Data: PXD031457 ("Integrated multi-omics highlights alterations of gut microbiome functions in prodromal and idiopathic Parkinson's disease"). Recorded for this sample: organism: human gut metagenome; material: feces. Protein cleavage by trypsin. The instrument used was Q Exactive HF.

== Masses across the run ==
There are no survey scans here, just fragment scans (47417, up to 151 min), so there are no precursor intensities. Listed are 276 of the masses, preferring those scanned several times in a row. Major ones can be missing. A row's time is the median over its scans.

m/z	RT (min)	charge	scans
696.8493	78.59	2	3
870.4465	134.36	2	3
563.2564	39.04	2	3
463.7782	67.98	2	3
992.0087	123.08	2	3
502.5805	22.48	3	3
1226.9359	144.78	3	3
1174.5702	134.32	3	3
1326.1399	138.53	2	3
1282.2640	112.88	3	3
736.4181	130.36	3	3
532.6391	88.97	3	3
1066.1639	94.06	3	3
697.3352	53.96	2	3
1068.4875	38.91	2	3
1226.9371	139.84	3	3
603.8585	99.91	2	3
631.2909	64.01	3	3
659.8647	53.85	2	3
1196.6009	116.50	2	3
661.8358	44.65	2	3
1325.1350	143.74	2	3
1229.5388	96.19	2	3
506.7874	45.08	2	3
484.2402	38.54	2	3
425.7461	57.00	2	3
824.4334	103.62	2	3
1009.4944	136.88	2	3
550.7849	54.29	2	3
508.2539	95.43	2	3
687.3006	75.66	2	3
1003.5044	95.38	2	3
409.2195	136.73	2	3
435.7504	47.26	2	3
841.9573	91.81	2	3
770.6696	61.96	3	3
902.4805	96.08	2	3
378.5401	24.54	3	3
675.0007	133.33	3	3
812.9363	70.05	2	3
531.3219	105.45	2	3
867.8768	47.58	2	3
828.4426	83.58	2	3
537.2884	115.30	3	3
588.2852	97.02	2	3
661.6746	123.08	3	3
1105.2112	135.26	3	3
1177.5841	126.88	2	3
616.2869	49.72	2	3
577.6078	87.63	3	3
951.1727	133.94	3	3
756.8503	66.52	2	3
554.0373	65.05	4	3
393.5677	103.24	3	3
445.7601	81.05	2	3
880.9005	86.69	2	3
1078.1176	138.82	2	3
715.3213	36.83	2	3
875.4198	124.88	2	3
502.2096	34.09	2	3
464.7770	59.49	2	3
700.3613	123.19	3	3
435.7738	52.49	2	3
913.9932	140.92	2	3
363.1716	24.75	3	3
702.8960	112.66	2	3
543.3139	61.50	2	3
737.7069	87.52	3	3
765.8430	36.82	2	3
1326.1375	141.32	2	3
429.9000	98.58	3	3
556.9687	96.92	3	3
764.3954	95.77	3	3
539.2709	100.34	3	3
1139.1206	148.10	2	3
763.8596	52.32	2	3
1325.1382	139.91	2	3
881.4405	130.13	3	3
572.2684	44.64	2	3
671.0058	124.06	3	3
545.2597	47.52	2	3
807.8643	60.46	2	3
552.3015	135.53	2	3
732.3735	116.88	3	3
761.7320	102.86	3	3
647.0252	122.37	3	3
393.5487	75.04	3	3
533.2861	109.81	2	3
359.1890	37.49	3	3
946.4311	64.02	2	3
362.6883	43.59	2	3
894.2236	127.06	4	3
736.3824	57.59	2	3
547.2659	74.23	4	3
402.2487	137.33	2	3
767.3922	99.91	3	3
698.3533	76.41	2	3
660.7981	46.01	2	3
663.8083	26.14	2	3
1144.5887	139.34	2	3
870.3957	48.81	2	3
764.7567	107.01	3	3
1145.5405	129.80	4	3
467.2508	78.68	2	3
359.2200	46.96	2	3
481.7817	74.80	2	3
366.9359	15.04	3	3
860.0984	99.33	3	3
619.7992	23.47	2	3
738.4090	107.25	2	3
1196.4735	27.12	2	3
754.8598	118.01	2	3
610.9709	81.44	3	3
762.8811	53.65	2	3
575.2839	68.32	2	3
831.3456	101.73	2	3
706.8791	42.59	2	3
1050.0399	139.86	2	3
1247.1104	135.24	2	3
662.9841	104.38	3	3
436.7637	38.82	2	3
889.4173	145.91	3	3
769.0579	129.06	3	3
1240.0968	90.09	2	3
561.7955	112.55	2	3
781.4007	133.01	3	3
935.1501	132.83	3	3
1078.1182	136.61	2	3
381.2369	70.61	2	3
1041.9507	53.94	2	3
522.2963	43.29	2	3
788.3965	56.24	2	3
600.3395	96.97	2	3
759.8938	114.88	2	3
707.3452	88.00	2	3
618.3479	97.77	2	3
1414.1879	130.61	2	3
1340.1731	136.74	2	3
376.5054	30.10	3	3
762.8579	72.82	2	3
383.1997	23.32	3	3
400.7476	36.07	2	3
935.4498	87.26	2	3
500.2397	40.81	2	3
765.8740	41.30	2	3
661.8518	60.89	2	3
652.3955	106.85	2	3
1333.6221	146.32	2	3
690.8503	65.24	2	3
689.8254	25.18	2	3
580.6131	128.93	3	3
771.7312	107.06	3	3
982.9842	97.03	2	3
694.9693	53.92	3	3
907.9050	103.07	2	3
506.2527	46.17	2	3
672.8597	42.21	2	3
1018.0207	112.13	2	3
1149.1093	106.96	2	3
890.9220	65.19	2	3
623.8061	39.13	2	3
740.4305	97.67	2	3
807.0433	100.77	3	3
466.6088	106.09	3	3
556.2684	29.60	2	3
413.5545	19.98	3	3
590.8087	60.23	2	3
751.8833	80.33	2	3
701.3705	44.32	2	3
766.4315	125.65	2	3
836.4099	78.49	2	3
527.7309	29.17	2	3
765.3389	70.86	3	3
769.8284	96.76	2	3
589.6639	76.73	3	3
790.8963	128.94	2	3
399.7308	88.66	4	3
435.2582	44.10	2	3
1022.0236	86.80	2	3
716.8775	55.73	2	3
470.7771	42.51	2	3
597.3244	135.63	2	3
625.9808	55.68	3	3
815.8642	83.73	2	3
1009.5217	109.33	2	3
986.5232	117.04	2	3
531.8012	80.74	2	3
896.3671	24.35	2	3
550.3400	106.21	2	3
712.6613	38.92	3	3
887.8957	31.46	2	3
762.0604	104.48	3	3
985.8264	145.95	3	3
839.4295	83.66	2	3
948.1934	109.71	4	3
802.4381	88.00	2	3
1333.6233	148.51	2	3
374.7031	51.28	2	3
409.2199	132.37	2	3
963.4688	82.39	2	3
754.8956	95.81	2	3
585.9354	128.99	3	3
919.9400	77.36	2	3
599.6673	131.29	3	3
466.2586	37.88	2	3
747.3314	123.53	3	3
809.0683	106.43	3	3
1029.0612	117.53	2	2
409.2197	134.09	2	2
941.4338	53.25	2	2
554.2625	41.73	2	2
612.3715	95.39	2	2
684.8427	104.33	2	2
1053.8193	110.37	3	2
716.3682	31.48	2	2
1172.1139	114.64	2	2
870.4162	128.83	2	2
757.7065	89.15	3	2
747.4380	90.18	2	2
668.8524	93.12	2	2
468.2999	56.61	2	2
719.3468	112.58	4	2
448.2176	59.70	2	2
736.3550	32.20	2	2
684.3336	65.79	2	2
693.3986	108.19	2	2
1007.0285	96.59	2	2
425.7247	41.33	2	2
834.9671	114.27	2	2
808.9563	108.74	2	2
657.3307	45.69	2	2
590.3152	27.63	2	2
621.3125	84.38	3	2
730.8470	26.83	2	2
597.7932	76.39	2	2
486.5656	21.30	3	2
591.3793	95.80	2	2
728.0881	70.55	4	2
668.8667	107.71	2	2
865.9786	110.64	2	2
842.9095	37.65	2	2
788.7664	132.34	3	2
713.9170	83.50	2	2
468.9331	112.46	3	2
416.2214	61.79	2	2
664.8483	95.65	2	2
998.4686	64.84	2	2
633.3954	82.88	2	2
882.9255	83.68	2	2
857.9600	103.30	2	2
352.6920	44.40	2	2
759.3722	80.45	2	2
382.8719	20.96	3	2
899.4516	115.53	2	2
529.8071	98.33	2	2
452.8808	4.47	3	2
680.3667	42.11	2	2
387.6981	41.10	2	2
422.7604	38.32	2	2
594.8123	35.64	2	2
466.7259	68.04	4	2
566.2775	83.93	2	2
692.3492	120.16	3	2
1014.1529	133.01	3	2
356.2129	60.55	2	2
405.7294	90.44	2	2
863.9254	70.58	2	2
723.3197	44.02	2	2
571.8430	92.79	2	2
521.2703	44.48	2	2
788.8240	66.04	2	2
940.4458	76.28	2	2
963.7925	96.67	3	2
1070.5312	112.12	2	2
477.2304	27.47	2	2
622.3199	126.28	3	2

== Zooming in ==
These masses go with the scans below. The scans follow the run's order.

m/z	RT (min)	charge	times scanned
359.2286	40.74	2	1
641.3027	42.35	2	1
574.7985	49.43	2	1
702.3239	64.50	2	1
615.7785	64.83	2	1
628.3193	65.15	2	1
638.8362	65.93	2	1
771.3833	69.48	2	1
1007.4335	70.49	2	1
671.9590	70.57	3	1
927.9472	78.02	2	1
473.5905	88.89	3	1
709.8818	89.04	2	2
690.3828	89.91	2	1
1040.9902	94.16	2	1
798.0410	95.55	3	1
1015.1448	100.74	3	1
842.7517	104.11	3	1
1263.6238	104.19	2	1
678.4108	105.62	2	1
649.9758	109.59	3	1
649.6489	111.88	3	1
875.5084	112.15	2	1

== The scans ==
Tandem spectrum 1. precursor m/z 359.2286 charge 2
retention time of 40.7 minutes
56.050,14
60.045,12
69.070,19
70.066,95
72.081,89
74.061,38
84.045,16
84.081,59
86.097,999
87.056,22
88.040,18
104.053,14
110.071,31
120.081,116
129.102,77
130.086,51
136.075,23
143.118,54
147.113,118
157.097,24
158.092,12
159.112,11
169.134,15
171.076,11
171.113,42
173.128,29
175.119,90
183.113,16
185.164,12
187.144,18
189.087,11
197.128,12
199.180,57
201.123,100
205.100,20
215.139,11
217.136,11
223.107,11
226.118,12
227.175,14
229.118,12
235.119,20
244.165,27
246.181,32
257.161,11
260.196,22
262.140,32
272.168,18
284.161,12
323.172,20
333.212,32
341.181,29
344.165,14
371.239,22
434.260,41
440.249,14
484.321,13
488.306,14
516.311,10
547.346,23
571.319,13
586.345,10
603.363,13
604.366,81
Peak assignments: -
Possible sequences: unassigned

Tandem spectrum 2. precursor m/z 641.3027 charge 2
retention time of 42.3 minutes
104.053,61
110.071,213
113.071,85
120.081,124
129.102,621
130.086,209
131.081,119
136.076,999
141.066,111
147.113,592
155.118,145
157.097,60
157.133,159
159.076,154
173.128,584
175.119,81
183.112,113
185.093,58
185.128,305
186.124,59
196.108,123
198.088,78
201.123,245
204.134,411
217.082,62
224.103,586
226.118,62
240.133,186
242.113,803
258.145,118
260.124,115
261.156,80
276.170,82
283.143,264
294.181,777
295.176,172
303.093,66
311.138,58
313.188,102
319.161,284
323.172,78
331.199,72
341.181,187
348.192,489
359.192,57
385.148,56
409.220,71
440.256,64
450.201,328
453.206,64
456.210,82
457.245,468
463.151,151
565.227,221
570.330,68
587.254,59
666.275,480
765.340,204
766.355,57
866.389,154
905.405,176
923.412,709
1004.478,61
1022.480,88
Peak assignments: 147.113 (y1 +K), 204.134 (y2 +G), 319.161 (y3 +D), 450.201 (y4 +M), 565.227 (y5 +D), 666.275 (y6 +T), 765.340 (y7 +V), 866.389 (y8 +T), 923.412 (y9 +G), 1022.480 (y10 +V), 159.076 (b2 +GT), 260.124 (b3 +T), 359.192 (b4 +V), 129.102 (y1-H2O), 130.086 (y1-NH3), 186.124 (y2-H2O), 905.405 (y9-H2O), 453.206 (y9-H2O 2+), 1004.478 (y10-H2O), 141.066 (b2-H2O), 242.113 (b3-H2O), 341.181 (b4-H2O), 131.081 (a2), 331.199 (a4), 240.133 (internal TVG-H2O), 258.145 (internal TVG), 463.151 (internal TDMD), 104.053 (imm. M)
Possible sequences:
  GTTVGTVTDMDGK: high

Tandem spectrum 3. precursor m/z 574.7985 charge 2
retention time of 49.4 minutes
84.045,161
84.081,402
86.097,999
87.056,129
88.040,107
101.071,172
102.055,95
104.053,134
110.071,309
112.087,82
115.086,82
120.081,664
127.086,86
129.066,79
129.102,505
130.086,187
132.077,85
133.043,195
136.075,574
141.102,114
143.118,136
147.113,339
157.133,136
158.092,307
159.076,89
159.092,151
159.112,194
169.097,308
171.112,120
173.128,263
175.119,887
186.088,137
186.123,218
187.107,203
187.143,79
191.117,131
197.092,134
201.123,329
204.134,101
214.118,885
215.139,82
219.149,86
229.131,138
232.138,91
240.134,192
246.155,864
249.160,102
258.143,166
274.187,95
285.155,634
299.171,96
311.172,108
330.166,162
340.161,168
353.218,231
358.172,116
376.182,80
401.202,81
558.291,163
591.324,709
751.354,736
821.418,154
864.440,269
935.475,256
Peak assignments: 175.119 (y1 +R), 274.187 (y2 +V), 591.324 (y5 +PGY), 751.354 (y6 +C(+57.02)), 376.182 (y6 2+), 864.440 (y7 +I), 935.475 (y8 +A), 214.118 (b2 +VN), 285.155 (b3 +A), 158.092 (y1-NH3), 197.092 (b2-NH3), 186.123 (a2), 186.088 (internal NA), 299.171 (internal NAI), 86.097 (imm. L/I), 87.056 (imm. N), 112.087 (imm. R-NH3), 133.043 (imm. C(cam)), 136.075 (imm. Y)
Possible sequences:
  VNAIC(+57.02)PGYVR: high

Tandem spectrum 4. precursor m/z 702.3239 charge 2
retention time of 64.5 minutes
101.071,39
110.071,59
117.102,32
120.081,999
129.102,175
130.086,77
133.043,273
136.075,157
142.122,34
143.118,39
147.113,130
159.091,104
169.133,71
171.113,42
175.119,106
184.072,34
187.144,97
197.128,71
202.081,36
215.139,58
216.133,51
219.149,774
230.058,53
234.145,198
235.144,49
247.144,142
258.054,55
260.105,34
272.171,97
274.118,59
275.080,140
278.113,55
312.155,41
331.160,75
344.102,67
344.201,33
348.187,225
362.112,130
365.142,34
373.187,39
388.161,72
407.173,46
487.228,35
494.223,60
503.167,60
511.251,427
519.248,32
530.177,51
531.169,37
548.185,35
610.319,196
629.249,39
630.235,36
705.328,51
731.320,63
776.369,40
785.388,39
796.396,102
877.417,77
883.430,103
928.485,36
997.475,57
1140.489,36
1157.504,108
Peak assignments: 147.113 (y1 +K), 234.145 (y2 +S), 348.187 (y3 +N), 511.251 (y4 +Y), 610.319 (y5 +V), 796.396 (y6 +W), 883.430 (y7 +S), 997.475 (y8 +N), 1157.504 (y9 +C(+57.02)), 247.144 (b2 +FV), 407.173 (b3 +C(+57.02)), 129.102 (y1-H2O), 130.086 (y1-NH3), 216.133 (y2-H2O), 331.160 (y3-NH3), 494.223 (y4-NH3), 219.149 (a2), 184.072 (internal NS-H2O), 202.081 (internal NS), 260.105 (internal VC(+57.02)), 274.118 (internal SW), 275.080 (internal C(+57.02)N), 278.113 (internal YN), 344.102 (internal C(+57.02)NS-H2O), 362.112 (internal C(+57.02)NS), 373.187 (internal SWV), 388.161 (internal NSW), 487.228 (internal NSWV), 120.081 (imm. F), 133.043 (imm. C(cam)), 136.075 (imm. Y), 159.091 (imm. W)
Possible sequences:
  FVC(+57.02)NSWVYNSK: high

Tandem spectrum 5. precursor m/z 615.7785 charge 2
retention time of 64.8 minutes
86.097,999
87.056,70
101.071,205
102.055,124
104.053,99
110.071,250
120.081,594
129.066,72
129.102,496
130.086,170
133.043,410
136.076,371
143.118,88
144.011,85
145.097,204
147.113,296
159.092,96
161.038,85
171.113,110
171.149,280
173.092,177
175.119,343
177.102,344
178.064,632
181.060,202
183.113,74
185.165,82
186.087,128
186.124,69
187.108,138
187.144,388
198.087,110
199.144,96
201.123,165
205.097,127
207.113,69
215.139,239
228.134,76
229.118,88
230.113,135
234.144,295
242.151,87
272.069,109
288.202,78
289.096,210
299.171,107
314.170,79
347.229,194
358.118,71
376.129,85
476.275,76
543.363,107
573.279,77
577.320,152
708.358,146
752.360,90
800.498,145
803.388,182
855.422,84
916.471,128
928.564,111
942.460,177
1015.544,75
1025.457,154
Peak assignments: 147.113 (y1 +K), 234.144 (y2 +S), 347.229 (y3 +L), 476.275 (y4 +E), 577.320 (y5 +T), 708.358 (y6 +M), 855.422 (y7 +F), 942.460 (y8 +S), 289.096 (b2 +C(+57.02)Q), 376.129 (b3 +S), 129.102 (y1-H2O), 130.086 (y1-NH3), 272.069 (b2-NH3), 358.118 (b3-H2O), 133.043 (a1), 86.097 (imm. L/I), 101.071 (imm. Q), 102.055 (imm. E), 104.053 (imm. M), 120.081 (imm. F)
Possible sequences:
  C(+57.02)QSFMTELSK: high

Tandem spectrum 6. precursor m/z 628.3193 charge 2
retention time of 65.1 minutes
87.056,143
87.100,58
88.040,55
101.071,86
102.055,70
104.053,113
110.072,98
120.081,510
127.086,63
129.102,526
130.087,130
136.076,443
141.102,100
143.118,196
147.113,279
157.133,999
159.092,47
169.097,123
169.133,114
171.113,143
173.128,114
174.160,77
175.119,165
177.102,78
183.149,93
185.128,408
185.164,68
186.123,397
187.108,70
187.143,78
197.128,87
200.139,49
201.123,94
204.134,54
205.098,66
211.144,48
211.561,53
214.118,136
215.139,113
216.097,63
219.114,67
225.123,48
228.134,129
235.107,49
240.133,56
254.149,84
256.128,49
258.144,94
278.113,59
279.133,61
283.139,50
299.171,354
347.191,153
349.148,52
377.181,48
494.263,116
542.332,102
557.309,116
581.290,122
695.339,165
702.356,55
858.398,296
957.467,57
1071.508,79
Peak assignments: 147.113 (y1 +K), 347.191 (y3 +AE), 494.263 (y4 +F), 581.290 (y5 +S), 695.339 (y6 +N), 858.398 (y7 +Y), 957.467 (y8 +V), 1071.508 (y9 +N), 185.128 (b2 +AI), 299.171 (b3 +N), 129.102 (y1-H2O), 130.087 (y1-NH3), 258.144 (y2-H2O), 157.133 (a2), 186.123 (internal NV-CO), 200.139 (internal IN-CO), 214.118 (internal NV), 219.114 (internal FA), 228.134 (internal IN), 235.107 (internal SF), 278.113 (internal YN), 349.148 (internal NSF), 377.181 (internal NVY), 87.056 (imm. N), 102.055 (imm. E), 120.081 (imm. F), 136.076 (imm. Y)
Possible sequences:
  AINVYNSFAEK: high

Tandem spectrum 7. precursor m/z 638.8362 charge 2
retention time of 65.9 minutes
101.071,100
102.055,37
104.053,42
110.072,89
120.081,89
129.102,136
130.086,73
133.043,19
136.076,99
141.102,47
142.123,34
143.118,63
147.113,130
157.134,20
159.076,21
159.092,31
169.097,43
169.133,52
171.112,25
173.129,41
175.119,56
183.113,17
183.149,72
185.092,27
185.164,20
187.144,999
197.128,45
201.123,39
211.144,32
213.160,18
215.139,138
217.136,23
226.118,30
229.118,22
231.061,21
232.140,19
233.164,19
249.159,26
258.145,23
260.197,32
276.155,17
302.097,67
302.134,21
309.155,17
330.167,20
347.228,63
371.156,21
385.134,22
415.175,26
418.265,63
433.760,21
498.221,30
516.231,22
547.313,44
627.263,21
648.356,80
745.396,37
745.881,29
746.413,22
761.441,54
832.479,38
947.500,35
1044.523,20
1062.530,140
Peak assignments: 147.113 (y1 +K), 260.197 (y2 +I), 347.228 (y3 +S), 418.265 (y4 +A), 547.313 (y5 +E), 648.356 (y6 +T), 761.441 (y7 +L), 832.479 (y8 +A), 947.500 (y9 +D), 1062.530 (y10 +D), 215.139 (b2 +TI), 330.167 (b3 +D), 516.231 (b5 +DA), 129.102 (y1-H2O), 130.086 (y1-NH3), 1044.523 (y10-H2O), 197.128 (b2-H2O), 498.221 (b5-H2O), 187.144 (a2), 159.076 (internal AS), 173.129 (internal SI-CO), 183.113 (internal SI-H2O), 201.123 (internal SI), 229.118 (internal ID), 231.061 (internal DD), 302.097 (internal DDA), 302.134 (internal TEA), 102.055 (imm. E)
Possible sequences:
  TIDDALTEASIK: high

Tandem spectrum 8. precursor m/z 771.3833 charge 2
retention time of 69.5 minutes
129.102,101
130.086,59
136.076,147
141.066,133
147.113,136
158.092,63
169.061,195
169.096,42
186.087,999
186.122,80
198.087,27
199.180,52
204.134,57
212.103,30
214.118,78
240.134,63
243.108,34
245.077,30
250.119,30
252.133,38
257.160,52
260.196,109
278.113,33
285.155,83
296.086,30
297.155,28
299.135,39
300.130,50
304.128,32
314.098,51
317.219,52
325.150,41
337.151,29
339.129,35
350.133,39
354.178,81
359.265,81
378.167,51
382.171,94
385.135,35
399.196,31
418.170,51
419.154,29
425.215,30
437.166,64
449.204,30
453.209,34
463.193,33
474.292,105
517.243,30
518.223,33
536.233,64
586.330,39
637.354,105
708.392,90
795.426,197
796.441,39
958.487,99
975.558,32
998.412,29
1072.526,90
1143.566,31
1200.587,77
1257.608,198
Peak assignments: 147.113 (y1 +K), 260.196 (y2 +I), 359.265 (y3 +V), 474.292 (y4 +D), 637.354 (y5 +Y), 708.392 (y6 +A), 795.426 (y7 +S), 958.487 (y8 +Y), 1072.526 (y9 +N), 1143.566 (y10 +A), 1200.587 (y11 +G), 1257.608 (y12 +G), 186.087 (b2 +AN), 285.155 (b3 +V), 399.196 (b5 +GG), 129.102 (y1-H2O), 130.086 (y1-NH3), 169.061 (b2-NH3), 325.150 (b4-NH3), 382.171 (b5-NH3), 453.209 (b6-NH3), 158.092 (a2), 257.160 (a3), 186.122 (internal NV-CO), 214.118 (internal NV), 243.108 (internal GAN), 250.119 (internal NY-CO), 278.113 (internal NY), 300.130 (internal GGAN), 350.133 (internal AYD), 378.167 (internal YDV), 437.166 (internal SAYD), 449.204 (internal AYDV), 136.076 (imm. Y)
Possible sequences:
  ANVGGANYSAYDVIK: high

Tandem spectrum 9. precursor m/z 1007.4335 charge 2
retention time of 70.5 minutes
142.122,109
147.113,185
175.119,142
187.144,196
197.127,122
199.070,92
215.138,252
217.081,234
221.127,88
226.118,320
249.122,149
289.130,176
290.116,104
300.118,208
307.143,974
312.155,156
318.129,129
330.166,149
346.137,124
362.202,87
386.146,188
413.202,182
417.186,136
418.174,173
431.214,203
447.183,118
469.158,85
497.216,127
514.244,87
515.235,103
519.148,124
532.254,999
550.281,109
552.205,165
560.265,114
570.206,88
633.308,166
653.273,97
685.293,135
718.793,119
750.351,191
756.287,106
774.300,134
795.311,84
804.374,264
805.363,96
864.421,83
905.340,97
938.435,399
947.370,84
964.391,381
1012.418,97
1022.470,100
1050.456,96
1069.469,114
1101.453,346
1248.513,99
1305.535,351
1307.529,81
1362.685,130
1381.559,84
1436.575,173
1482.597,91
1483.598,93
Peak assignments: 147.113 (y1 +K), 307.143 (y2 +C(+57.02)), 532.254 (y4 +PQ), 633.308 (y5 +T), 804.374 (y7 +GN), 964.391 (y8 +C(+57.02)), 1101.453 (y9 +H), 1248.513 (y10 +F), 1305.535 (y11 +G), 653.273 (y11 2+), 1436.575 (y12 +M), 718.793 (y12 2+), 215.138 (b2 +LT), 330.166 (b3 +D), 431.214 (b4 +T), 1050.456 (b9), 1381.559 (b12 +C(+57.02)GN), 1482.597 (b13 +T), 289.130 (y2-H2O), 290.116 (y2-NH3), 418.174 (y3-NH3), 514.244 (y4-H2O), 515.235 (y4-NH3), 947.370 (y8-NH3), 197.127 (b2-H2O), 312.155 (b3-H2O), 413.202 (b4-H2O), 560.265 (b5-H2O), 187.144 (a2), 1022.470 (a9), 199.070 (internal TD-H2O), 217.081 (internal TD), 221.127 (internal TF-CO), 226.118 (internal PQ), 249.122 (internal TF), 300.118 (internal TDT-H2O), 318.129 (internal TDT), 386.146 (internal PQC(+57.02)), 469.158 (internal HC(+57.02)GN), 1483.598 (b13 13C)
Possible sequences:
  LTDTFMGFHC(+57.02)GNTPQC(+57.02)K: high

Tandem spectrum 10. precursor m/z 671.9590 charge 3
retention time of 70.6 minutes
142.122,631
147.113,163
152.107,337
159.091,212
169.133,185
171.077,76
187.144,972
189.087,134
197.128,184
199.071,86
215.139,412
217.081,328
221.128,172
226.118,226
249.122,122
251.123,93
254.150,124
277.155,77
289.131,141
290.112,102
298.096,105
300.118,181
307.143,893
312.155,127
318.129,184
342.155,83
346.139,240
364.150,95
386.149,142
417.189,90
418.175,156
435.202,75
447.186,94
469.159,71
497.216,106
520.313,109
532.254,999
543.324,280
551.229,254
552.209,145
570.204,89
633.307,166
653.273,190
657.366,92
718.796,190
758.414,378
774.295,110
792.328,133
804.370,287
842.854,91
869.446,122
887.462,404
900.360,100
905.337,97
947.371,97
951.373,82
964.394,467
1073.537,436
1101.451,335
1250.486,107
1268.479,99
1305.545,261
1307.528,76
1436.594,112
The same neutral mass as scan 9, in a different charge state and at about the same time. The peaks in common include scan 9's y5, y7, y8, y9, y11, y11 2+, y12 and y12 2+.
Peak assignments: 147.113 (y1 +K), 307.143 (y2 +C(+57.02)), 435.202 (y3 +Q), 532.254 (y4 +P), 633.307 (y5 +T), 804.370 (y7 +GN), 964.394 (y8 +C(+57.02)), 1101.451 (y9 +H), 551.229 (y9 2+), 1305.545 (y11 +GF), 653.273 (y11 2+), 1436.594 (y12 +M), 718.796 (y12 2+), 792.328 (y13 2+ +F), 842.854 (y14 2+ +T), 900.360 (y15 2+ +D), 215.139 (b2 +LT), 289.131 (y2-H2O), 290.112 (y2-NH3), 417.189 (y3-H2O), 418.175 (y3-NH3), 947.371 (y8-NH3), 197.128 (b2-H2O), 312.155 (b3-H2O), 187.144 (a2), 189.087 (internal TD-CO), 199.071 (internal TD-H2O), 217.081 (internal TD), 221.128 (internal TF-CO), 226.118 (internal PQ), 249.122 (internal TF), 298.096 (internal HC(+57.02)), 300.118 (internal TDT-H2O), 318.129 (internal TDT), 342.155 (internal GFH), 346.139 (internal DTF-H2O), 364.150 (internal DTF), 386.149 (internal PQC(+57.02)), 469.159 (internal HC(+57.02)GN)
Possible sequences:
  LTDTFMGFHC(+57.02)GNTPQC(+57.02)K: high
Probable co-eluting peptide: ASIWETNPGTIR, 2+, precursor 672.85. Ions: 543.324 (y5), 657.366 (y6), 758.414 (y7), 887.462 (y8), 1073.537 (y9)

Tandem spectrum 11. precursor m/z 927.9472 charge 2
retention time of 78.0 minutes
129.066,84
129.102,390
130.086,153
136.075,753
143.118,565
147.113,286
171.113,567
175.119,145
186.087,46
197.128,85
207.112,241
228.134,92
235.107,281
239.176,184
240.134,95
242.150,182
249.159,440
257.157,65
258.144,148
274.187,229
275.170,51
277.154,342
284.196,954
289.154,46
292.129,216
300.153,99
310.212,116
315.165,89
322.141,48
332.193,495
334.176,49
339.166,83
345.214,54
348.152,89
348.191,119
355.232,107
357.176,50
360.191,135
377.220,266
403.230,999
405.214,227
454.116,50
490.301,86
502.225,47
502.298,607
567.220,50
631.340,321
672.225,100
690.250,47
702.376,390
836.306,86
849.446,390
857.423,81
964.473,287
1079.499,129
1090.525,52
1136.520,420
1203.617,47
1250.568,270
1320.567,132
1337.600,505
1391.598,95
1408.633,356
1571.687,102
Peak assignments: 147.113 (y1 +K), 275.170 (y2 +Q), 332.193 (y3 +G), 403.230 (y4 +A), 502.298 (y5 +V), 631.340 (y6 +E), 702.376 (y7 +A), 849.446 (y8 +F), 964.473 (y9 +D), 1079.499 (y10 +D), 1136.520 (y11 +G), 1250.568 (y12 +N), 1337.600 (y13 +S), 1408.633 (y14 +A), 1571.687 (y15 +Y), 171.113 (b2 +GI), 284.196 (b3 +I), 129.102 (y1-H2O), 130.086 (y1-NH3), 258.144 (y2-NH3), 315.165 (y3-NH3), 1320.567 (y13-NH3), 1391.598 (y14-NH3), 143.118 (a2), 129.066 (internal AG), 186.087 (internal GQ), 207.112 (internal YA-CO), 228.134 (internal VAG), 235.107 (internal YA), 249.159 (internal IY-CO), 277.154 (internal IY), 300.153 (internal AEV), 322.141 (internal YAS), 348.152 (internal FAE), 348.191 (internal IYA), 357.176 (internal EVAG), 136.075 (imm. Y)
Possible sequences:
  GIIYASNGDDFAEVAGQK: high

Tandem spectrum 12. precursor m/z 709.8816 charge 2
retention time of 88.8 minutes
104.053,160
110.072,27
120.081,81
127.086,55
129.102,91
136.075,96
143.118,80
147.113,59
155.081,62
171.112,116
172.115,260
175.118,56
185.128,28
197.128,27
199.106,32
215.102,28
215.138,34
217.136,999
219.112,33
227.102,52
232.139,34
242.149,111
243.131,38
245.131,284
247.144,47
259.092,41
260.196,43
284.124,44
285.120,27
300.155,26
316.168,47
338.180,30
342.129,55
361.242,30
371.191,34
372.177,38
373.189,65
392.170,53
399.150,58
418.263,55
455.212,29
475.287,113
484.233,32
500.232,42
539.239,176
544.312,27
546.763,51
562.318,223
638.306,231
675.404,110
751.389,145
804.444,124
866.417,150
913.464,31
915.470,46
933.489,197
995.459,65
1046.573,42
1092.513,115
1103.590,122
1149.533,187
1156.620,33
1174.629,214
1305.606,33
Peak assignments: 147.113 (y1 +K), 260.196 (y2 +L), 361.242 (y3 +T), 418.263 (y4 +G), 475.287 (y5 +G), 562.318 (y6 +S), 675.404 (y7 +I), 804.444 (y8 +E), 933.489 (y9 +E), 1046.573 (y10 +L), 1103.590 (y11 +G), 1174.629 (y12 +A), 245.131 (b2 +MI), 316.168 (b3 +A), 373.189 (b4 +G), 129.102 (y1-H2O), 544.312 (y6-H2O), 915.470 (y9-H2O), 1156.620 (y12-H2O), 217.136 (a2), 143.118 (internal GL-CO), 171.112 (internal GL), 185.128 (internal IA), 197.128 (internal TL-H2O), 215.138 (internal TL), 242.149 (internal IAG), 243.131 (internal LE), 259.092 (internal EE), 300.155 (internal GLE), 371.191 (internal AGLE), 372.177 (internal LEE), 104.053 (imm. M)
Possible sequences:
  MIAGLEEISGGTLK: high

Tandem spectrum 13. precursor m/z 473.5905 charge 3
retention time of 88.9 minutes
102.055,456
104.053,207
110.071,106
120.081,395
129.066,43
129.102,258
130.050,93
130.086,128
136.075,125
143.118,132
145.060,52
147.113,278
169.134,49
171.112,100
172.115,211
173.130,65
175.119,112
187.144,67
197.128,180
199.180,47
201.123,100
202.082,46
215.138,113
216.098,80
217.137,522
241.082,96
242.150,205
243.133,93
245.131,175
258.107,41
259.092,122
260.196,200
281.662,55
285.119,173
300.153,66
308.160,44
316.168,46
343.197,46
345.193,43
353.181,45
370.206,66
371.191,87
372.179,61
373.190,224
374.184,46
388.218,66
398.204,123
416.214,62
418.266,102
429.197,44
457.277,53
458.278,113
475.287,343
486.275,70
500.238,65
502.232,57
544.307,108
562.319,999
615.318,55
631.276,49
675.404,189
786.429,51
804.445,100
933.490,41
Same neutral mass as scan 12, at another charge and at about the same time. Recurring here: scan 12's y1, y2, y4, y5, y6, y7, y8 and y9.
Peak assignments: 147.113 (y1 +K), 260.196 (y2 +L), 418.266 (y4 +GT), 475.287 (y5 +G), 562.319 (y6 +S), 281.662 (y6 2+), 675.404 (y7 +I), 804.445 (y8 +E), 933.490 (y9 +E), 245.131 (b2 +MI), 316.168 (b3 +A), 373.190 (b4 +G), 486.275 (b5 +L), 615.318 (b6 +E), 129.102 (y1-H2O), 130.086 (y1-NH3), 201.123 (y4-NH3 2+), 457.277 (y5-H2O), 544.307 (y6-H2O), 786.429 (y8-H2O), 217.137 (a2), 345.193 (a4), 458.278 (a5), 129.066 (internal AG), 143.118 (internal GL-CO), 145.060 (internal SG), 171.112 (internal GL), 187.144 (internal TL-CO), 197.128 (internal TL-H2O), 202.082 (internal SGG), 215.138 (internal TL), 216.098 (internal GGT), 241.082 (internal EE-H2O), 242.150 (internal IAG), 243.133 (internal LE), 259.092 (internal EE), 300.153 (internal GLE), 371.191 (internal AGLE), 372.179 (internal LEE), 429.197 (internal GLEE), 102.055 (imm. E), 104.053 (imm. M)
Possible sequences:
  MIAGLEEISGGTLK: high

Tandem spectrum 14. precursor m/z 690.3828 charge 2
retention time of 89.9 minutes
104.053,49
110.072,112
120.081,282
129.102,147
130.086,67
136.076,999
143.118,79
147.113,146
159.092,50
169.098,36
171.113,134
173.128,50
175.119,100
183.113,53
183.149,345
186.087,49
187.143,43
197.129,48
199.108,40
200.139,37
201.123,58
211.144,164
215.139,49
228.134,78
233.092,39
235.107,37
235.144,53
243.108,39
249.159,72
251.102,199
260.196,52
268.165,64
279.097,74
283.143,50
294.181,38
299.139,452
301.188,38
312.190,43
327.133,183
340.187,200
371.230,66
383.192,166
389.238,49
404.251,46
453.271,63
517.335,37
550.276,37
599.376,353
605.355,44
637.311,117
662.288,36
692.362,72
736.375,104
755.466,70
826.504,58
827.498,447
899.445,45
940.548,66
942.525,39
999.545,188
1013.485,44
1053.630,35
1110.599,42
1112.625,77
Peak assignments: 147.113 (y1 +K), 260.196 (y2 +I), 389.238 (y3 +E), 599.376 (y5 +PI), 755.466 (y7 +GV), 826.504 (y8 +A), 940.548 (y9 +N), 1053.630 (y10 +L), 327.133 (b2 +YY), 129.102 (y1-H2O), 130.086 (y1-NH3), 371.230 (y3-H2O), 299.139 (a2), 228.134 (internal AGV), 243.108 (internal NAG), 340.187 (internal PIE), 453.271 (internal PIEI), 136.076 (imm. Y)
Possible sequences:
  YYLNAGVPIEIK: high
Probable co-eluting peptide: FGYNYVSPMFR, 2+, precursor 690.82. Ions: 175.119 (y1), 550.276 (y4), 637.311 (y5), 736.375 (y6), 899.445 (y7), 1013.485 (y8)

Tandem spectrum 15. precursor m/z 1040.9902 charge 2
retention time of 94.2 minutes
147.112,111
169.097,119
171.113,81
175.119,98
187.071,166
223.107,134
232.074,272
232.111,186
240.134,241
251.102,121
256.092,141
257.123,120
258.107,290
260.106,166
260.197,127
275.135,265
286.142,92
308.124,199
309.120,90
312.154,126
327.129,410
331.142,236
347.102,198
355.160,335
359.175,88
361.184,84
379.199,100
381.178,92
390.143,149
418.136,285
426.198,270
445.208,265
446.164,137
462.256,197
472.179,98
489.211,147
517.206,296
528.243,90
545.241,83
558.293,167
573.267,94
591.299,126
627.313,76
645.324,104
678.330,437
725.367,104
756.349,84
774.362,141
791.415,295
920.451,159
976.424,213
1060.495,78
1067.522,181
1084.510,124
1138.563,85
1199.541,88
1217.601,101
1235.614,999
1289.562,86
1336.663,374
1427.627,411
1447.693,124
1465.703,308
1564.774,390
Peak assignments: 175.119 (y1 +R), 361.184 (y3 +AD), 573.267 (y5 +PD), 1289.562 (y11), 171.113 (b2 +LG), 791.415 (b7), 1199.541 (b10-NH3)
Possible sequences:
  LGTDYKLFN(+0.98)YYGAPDADR isolated at M+1: very low

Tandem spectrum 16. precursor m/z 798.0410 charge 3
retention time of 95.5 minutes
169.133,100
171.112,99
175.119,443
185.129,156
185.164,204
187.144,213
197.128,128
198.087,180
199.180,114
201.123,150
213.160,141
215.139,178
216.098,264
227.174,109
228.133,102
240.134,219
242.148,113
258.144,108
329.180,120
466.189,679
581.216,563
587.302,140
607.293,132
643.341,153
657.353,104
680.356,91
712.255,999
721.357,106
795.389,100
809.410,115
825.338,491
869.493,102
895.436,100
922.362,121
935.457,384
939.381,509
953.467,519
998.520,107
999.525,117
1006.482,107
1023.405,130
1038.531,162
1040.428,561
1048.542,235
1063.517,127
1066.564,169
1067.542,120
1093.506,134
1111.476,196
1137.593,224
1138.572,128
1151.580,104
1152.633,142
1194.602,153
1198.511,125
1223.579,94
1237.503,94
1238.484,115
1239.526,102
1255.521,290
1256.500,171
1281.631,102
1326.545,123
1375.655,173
Peak assignments: 175.119 (y1 +R), 466.189 (y3 +C(+57.02)M), 581.216 (y4 +D), 712.255 (y5 +M), 825.338 (y6 +L), 939.381 (y7 +N), 1040.428 (y8 +T), 1111.476 (y9 +A), 1255.521 (y11 +GS), 1326.545 (y12 +A), 258.144 (b3 +GSL), 329.180 (b4 +A), 795.389 (b8), 953.467 (b10 +GT), 1137.593 (b12 +IA), 1194.602 (b13 +G), 1281.631 (b14 +S), 922.362 (y7-NH3), 1023.405 (y8-NH3), 1237.503 (y11-H2O), 1238.484 (y11-NH3), 240.134 (b3-H2O), 935.457 (b10-H2O), 1048.542 (b11-H2O), 185.129 (internal LA), 187.144 (internal TL-CO), 197.128 (internal TL-H2O), 198.087 (internal TN-H2O), 201.123 (internal SL), 215.139 (internal TL), 216.098 (internal TN), 228.133 (internal NL), 242.148 (internal IAG)
Possible sequences:
  GSLATLHDGTIAGSATNLMDC(+57.02)MR: high

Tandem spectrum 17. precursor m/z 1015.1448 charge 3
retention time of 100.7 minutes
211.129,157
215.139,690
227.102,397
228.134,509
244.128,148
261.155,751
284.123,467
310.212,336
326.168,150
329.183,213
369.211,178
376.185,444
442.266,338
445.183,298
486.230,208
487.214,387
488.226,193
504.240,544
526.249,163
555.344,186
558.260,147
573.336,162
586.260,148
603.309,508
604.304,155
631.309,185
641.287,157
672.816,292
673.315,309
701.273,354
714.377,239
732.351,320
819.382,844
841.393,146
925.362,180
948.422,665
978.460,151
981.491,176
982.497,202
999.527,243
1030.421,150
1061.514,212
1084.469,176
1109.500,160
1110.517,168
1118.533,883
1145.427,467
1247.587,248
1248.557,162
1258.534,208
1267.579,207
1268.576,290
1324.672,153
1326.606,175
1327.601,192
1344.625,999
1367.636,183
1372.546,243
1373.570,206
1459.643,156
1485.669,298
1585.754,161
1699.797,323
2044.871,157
Peak assignments: 261.155 (y2 +NK), 376.185 (y3 +D), 504.240 (y4 +Q), 603.309 (y5 +V), 732.351 (y6 +E), 819.382 (y7 +S), 948.422 (y8 +E), 1061.514 (y9 +L), 1118.533 (y10 +G), 1247.587 (y11 +E), 1344.625 (y12 +P), 672.816 (y12 2+), 1459.643 (y13 +D), 215.139 (b2 +LT), 442.266 (b4 +LN), 555.344 (b5 +L), 999.527 (b9), 1324.672 (b12 +PVE), 1699.797 (b15 +MED), 244.128 (y2-NH3), 486.230 (y4-H2O), 487.214 (y4-NH3), 1326.606 (y12-H2O), 1327.601 (y12-NH3), 310.212 (b3-H2O), 982.497 (b9-NH3), 841.393 (b15-H2O 2+), 227.102 (internal PE), 228.134 (internal LN), 284.123 (internal PEG), 326.168 (internal PVE), 329.183 (internal TLN), 445.183 (internal GYSH), 526.249 (internal PEGLE), 673.315 (y12 2+ 13C)
Possible sequences:
  LTLNLGYSHPVEMEDPEGLESEVQDNK: high

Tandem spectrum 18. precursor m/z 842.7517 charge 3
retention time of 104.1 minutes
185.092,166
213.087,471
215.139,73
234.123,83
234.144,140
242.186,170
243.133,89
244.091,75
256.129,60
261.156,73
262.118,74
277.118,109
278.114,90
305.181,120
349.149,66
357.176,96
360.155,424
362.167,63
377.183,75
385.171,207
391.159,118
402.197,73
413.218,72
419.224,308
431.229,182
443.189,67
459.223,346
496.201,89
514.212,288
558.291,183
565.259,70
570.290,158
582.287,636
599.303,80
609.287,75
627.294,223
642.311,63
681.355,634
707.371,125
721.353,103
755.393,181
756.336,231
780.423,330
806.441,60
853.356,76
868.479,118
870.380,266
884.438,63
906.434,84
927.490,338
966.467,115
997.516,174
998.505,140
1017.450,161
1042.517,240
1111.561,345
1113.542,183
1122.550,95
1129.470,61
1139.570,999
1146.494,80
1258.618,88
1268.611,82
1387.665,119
Peak assignments: 234.144 (y2 +SK), 305.181 (y3 +A), 419.224 (y4 +N), 582.287 (y5 +Y), 681.355 (y6 +V), 780.423 (y7 +V), 927.490 (y8 +F), 1042.517 (y9 +D), 1139.570 (y10 +P), 570.290 (y10 2+), 1268.611 (y11 +E), 242.186 (b2 +IK), 755.393 (b7), 868.479 (b8 +L), 997.516 (b9 +E), 1111.561 (b10 +N), 1258.618 (b11 +F), 1387.665 (b12 +E), 402.197 (y4-NH3), 565.259 (y5-NH3), 1122.550 (y10-NH3), 185.092 (internal PS), 213.087 (internal PD), 215.139 (internal EL-CO), 234.123 (internal NF-CO), 243.133 (internal EL), 244.091 (internal EN), 256.129 (internal PSA), 262.118 (internal NF), 277.118 (internal FE), 278.114 (internal YN), 349.149 (internal YNA), 357.176 (internal LEN), 360.155 (internal PDF), 362.167 (internal DFV), 377.183 (internal VYN), 385.171 (internal PSAE), 391.159 (internal ENF), 459.223 (internal PDFV), 514.212 (internal PSAEE), 558.291 (internal PDFVV), 627.294 (internal PSAEEL), 721.353 (internal PDFVVY)
Possible sequences:
  IKPSAEELENFEPDFVVYNASK: high

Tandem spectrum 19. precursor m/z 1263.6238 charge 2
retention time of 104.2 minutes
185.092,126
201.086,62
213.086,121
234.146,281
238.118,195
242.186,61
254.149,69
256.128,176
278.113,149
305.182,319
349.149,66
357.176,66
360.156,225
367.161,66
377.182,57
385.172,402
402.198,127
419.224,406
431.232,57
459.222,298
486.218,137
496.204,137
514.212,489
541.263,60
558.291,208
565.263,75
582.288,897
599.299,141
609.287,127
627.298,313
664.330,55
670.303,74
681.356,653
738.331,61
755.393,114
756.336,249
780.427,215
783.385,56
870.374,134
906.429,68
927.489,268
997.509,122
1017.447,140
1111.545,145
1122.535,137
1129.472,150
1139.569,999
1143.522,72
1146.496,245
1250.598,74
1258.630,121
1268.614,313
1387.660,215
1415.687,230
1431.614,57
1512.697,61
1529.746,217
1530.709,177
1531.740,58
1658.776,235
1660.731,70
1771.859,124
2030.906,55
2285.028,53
Same neutral mass as scan 18, in a different charge state and at about the same time. Shared peaks include scan 18's y3, y4, y5, y6, y7, y8, y10 and y11.
Peak assignments: 234.146 (y2 +SK), 305.182 (y3 +A), 419.224 (y4 +N), 582.288 (y5 +Y), 681.356 (y6 +V), 780.427 (y7 +V), 927.489 (y8 +F), 1139.569 (y10 +PD), 1268.614 (y11 +E), 1415.687 (y12 +F), 1529.746 (y13 +N), 1658.776 (y14 +E), 1771.859 (y15 +L), 2285.028 (y20), 242.186 (b2 +IK), 755.393 (b7), 997.509 (b9 +LE), 1111.545 (b10 +N), 1258.630 (b11 +F), 1387.660 (b12 +E), 402.198 (y4-NH3), 565.263 (y5-NH3), 664.330 (y6-NH3), 1122.535 (y10-NH3), 1250.598 (y11-H2O), 1512.697 (y13-NH3), 185.092 (internal PS), 201.086 (internal AE), 213.086 (internal PD), 238.118 (internal PSA-H2O), 256.128 (internal PSA), 278.113 (internal YN), 349.149 (internal YNA), 357.176 (internal LEN), 360.156 (internal PDF), 377.182 (internal VYN), 385.172 (internal PSAE), 459.222 (internal PDFV), 486.218 (internal ELEN), 514.212 (internal PSAEE), 558.291 (internal PDFVV), 627.298 (internal PSAEEL)
Possible sequences:
  IKPSAEELENFEPDFVVYNASK: high

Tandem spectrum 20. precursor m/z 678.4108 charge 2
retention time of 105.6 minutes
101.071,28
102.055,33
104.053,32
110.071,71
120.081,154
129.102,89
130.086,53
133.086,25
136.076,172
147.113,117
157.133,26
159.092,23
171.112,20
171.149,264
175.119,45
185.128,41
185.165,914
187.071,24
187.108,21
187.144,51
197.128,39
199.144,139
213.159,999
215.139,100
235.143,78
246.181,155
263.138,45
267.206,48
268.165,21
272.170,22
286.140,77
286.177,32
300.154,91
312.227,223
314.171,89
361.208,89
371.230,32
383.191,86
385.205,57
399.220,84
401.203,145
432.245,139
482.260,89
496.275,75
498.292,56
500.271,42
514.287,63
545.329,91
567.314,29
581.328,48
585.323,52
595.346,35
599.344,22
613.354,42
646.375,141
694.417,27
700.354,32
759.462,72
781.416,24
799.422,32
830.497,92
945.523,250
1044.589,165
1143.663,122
Peak assignments: 147.113 (y1 +K), 246.181 (y2 +V), 361.208 (y3 +D), 432.245 (y4 +A), 545.329 (y5 +L), 646.375 (y6 +T), 759.462 (y7 +L), 830.497 (y8 +A), 945.523 (y9 +D), 1044.589 (y10 +V), 1143.663 (y11 +V), 213.159 (b2 +LV), 312.227 (b3 +V), 129.102 (y1-H2O), 130.086 (y1-NH3), 371.230 (y7-H2O 2+), 514.287 (y10-NH3 2+), 613.354 (y12-NH3 2+), 185.165 (a2), 157.133 (internal AL-CO), 171.149 (internal VV-CO), 185.128 (internal AL), 187.071 (internal DA), 187.144 (internal LT-CO), 197.128 (internal LT-H2O), 199.144 (internal VV), 215.139 (internal LT), 268.165 (internal ALT-H2O), 286.140 (internal VDA), 286.177 (internal ALT), 300.154 (internal DAL), 314.171 (internal VVD), 385.205 (internal VVDA), 399.220 (internal VDAL), 401.203 (internal DALT)
Possible sequences:
  LVVVDALTLADVK: high

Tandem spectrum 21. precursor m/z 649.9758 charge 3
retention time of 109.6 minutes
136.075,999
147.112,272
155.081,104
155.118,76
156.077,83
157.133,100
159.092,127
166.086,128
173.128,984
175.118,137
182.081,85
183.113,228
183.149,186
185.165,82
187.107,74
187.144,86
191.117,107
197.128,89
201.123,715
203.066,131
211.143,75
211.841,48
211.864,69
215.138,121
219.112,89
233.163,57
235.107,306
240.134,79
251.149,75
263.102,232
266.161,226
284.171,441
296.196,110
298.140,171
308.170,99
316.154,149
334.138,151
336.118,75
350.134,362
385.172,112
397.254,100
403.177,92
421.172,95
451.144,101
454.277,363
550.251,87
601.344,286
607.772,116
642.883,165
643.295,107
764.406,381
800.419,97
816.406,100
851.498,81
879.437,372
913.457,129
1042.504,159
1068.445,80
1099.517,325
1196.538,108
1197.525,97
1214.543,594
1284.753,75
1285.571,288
Peak assignments: 147.112 (y1 +K), 284.171 (y2 +H), 397.254 (y3 +L), 454.277 (y4 +G), 601.344 (y5 +F), 764.406 (y6 +Y), 879.437 (y7 +D), 1042.504 (y8 +Y), 1099.517 (y9 +G), 1214.543 (y10 +N(+0.98)), 607.772 (y10 2+), 1285.571 (y11 +A), 643.295 (y11 2+), 201.123 (b2 +IS), 266.161 (y2-H2O), 1196.538 (y10-H2O), 1197.525 (y10-NH3), 183.113 (b2-H2O), 296.196 (b3-H2O), 173.128 (a2), 191.117 (internal FA-CO), 203.066 (internal SD), 219.112 (internal FA), 235.107 (internal DF-CO), 251.149 (internal LH), 263.102 (internal DF), 308.170 (internal GLH), 334.138 (internal DFA), 336.118 (internal N(+0.98)GY), 350.134 (internal SDF), 421.172 (internal SDFA), 451.144 (internal N(+0.98)GYD), 136.075 (imm. Y)
Possible sequences:
  ISLSDFAN(+0.98)GYDYFGLHK: high

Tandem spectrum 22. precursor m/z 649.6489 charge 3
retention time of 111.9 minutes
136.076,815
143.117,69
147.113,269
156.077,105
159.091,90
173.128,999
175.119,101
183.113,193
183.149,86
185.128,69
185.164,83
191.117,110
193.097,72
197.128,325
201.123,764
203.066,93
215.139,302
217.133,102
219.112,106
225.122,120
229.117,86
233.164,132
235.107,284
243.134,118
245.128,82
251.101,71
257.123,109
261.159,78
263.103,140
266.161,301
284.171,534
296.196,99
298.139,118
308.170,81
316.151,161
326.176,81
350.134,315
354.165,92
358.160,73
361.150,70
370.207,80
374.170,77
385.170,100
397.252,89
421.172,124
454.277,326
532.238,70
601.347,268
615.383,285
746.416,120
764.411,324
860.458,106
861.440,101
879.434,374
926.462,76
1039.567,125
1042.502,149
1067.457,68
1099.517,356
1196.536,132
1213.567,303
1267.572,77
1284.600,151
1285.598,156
Compared with scan 21, the neutral mass is about 0.98 Da lighter. Shared peaks include that scan's y2, y3, y4, y5, y6, y7, y8 and y9. Moved by the same mass: scan 21's y10 to 1213.567, y11 to 1284.600.
Peak assignments: 147.113 (y1 +K), 284.171 (y2 +H), 397.252 (y3 +L), 454.277 (y4 +G), 601.347 (y5 +F), 764.411 (y6 +Y), 879.434 (y7 +D), 1042.502 (y8 +Y), 1099.517 (y9 +G), 1213.567 (y10 +N), 1284.600 (y11 +A), 201.123 (b2 +IS), 266.161 (y2-H2O), 1196.536 (y10-NH3), 1267.572 (y11-NH3), 183.113 (b2-H2O), 296.196 (b3-H2O), 173.128 (a2), 191.117 (internal FA-CO), 203.066 (internal SD), 219.112 (internal FA), 235.107 (internal DF-CO), 263.103 (internal DF), 298.139 (internal LSD-H2O), 308.170 (internal GLH), 316.151 (internal LSD), 350.134 (internal SDF), 421.172 (internal SDFA), 136.076 (imm. Y), 1285.598 (y11 13C)
Possible sequences:
  ISLSDFANGYDYFGLHK: high

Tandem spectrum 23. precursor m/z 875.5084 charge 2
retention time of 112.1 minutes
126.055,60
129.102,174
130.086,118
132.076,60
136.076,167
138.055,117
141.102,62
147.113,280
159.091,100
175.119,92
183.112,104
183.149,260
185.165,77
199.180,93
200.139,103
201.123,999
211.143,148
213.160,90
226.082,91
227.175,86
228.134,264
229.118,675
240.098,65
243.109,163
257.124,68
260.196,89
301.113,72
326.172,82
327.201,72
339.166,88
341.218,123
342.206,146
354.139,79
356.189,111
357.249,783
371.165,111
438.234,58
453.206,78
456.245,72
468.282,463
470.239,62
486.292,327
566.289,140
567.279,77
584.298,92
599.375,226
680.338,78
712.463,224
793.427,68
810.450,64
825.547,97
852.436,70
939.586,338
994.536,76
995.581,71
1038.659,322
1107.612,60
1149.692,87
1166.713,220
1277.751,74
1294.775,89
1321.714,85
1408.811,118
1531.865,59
Peak assignments: 147.113 (y1 +K), 260.196 (y2 +I), 357.249 (y3 +P), 486.292 (y4 +E), 599.375 (y5 +I), 712.463 (y6 +L), 825.547 (y7 +L), 939.586 (y8 +N), 1038.659 (y9 +V), 1166.713 (y10 +Q), 1294.775 (y11 +Q), 1408.811 (y12 +N), 229.118 (b2 +DI), 342.206 (b3 +L), 456.245 (b4 +N), 584.298 (b5 +Q), 129.102 (y1-H2O), 130.086 (y1-NH3), 468.282 (y4-H2O), 1149.692 (y10-NH3), 1277.751 (y11-NH3), 438.234 (b4-H2O), 566.289 (b5-H2O), 567.279 (b5-NH3), 793.427 (b7-H2O), 201.123 (a2), 183.149 (internal PI-CO), 199.180 (internal IL-CO), 200.139 (internal LN-CO), 211.143 (internal PI), 227.175 (internal IL), 228.134 (internal LN), 243.109 (internal NQ), 257.124 (internal QQ), 327.201 (internal VNL), 341.218 (internal ILN), 356.189 (internal LNQ), 371.165 (internal NQQ), 470.239 (internal NQQV)
Possible sequences:
  DILNQQVNLLIEPIK: high

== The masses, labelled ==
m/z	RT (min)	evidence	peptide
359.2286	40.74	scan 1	unassigned
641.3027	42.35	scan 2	GTTVGTVTDMDGK
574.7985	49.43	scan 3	VNAIC(+57.02)PGYVR
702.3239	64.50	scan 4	FVC(+57.02)NSWVYNSK
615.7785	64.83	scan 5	C(+57.02)QSFMTELSK
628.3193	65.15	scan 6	AINVYNSFAEK
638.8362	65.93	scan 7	TIDDALTEASIK
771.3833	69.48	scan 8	ANVGGANYSAYDVIK
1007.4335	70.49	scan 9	LTDTFMGFHC(+57.02)GNTPQC(+57.02)K
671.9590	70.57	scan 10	LTDTFMGFHC(+57.02)GNTPQC(+57.02)K
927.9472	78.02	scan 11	GIIYASNGDDFAEVAGQK
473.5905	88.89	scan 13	MIAGLEEISGGTLK
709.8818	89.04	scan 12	MIAGLEEISGGTLK
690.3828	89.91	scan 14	YYLNAGVPIEIK
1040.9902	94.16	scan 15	LGTDYKLFN(+0.98)YYGAPDADR isolated at M+1 (only a guess)
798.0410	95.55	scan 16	GSLATLHDGTIAGSATNLMDC(+57.02)MR
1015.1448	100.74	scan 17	LTLNLGYSHPVEMEDPEGLESEVQDNK
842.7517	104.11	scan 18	IKPSAEELENFEPDFVVYNASK
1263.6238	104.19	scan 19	IKPSAEELENFEPDFVVYNASK
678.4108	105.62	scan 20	LVVVDALTLADVK
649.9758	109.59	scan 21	ISLSDFAN(+0.98)GYDYFGLHK
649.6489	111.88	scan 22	ISLSDFANGYDYFGLHK
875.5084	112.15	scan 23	DILNQQVNLLIEPIK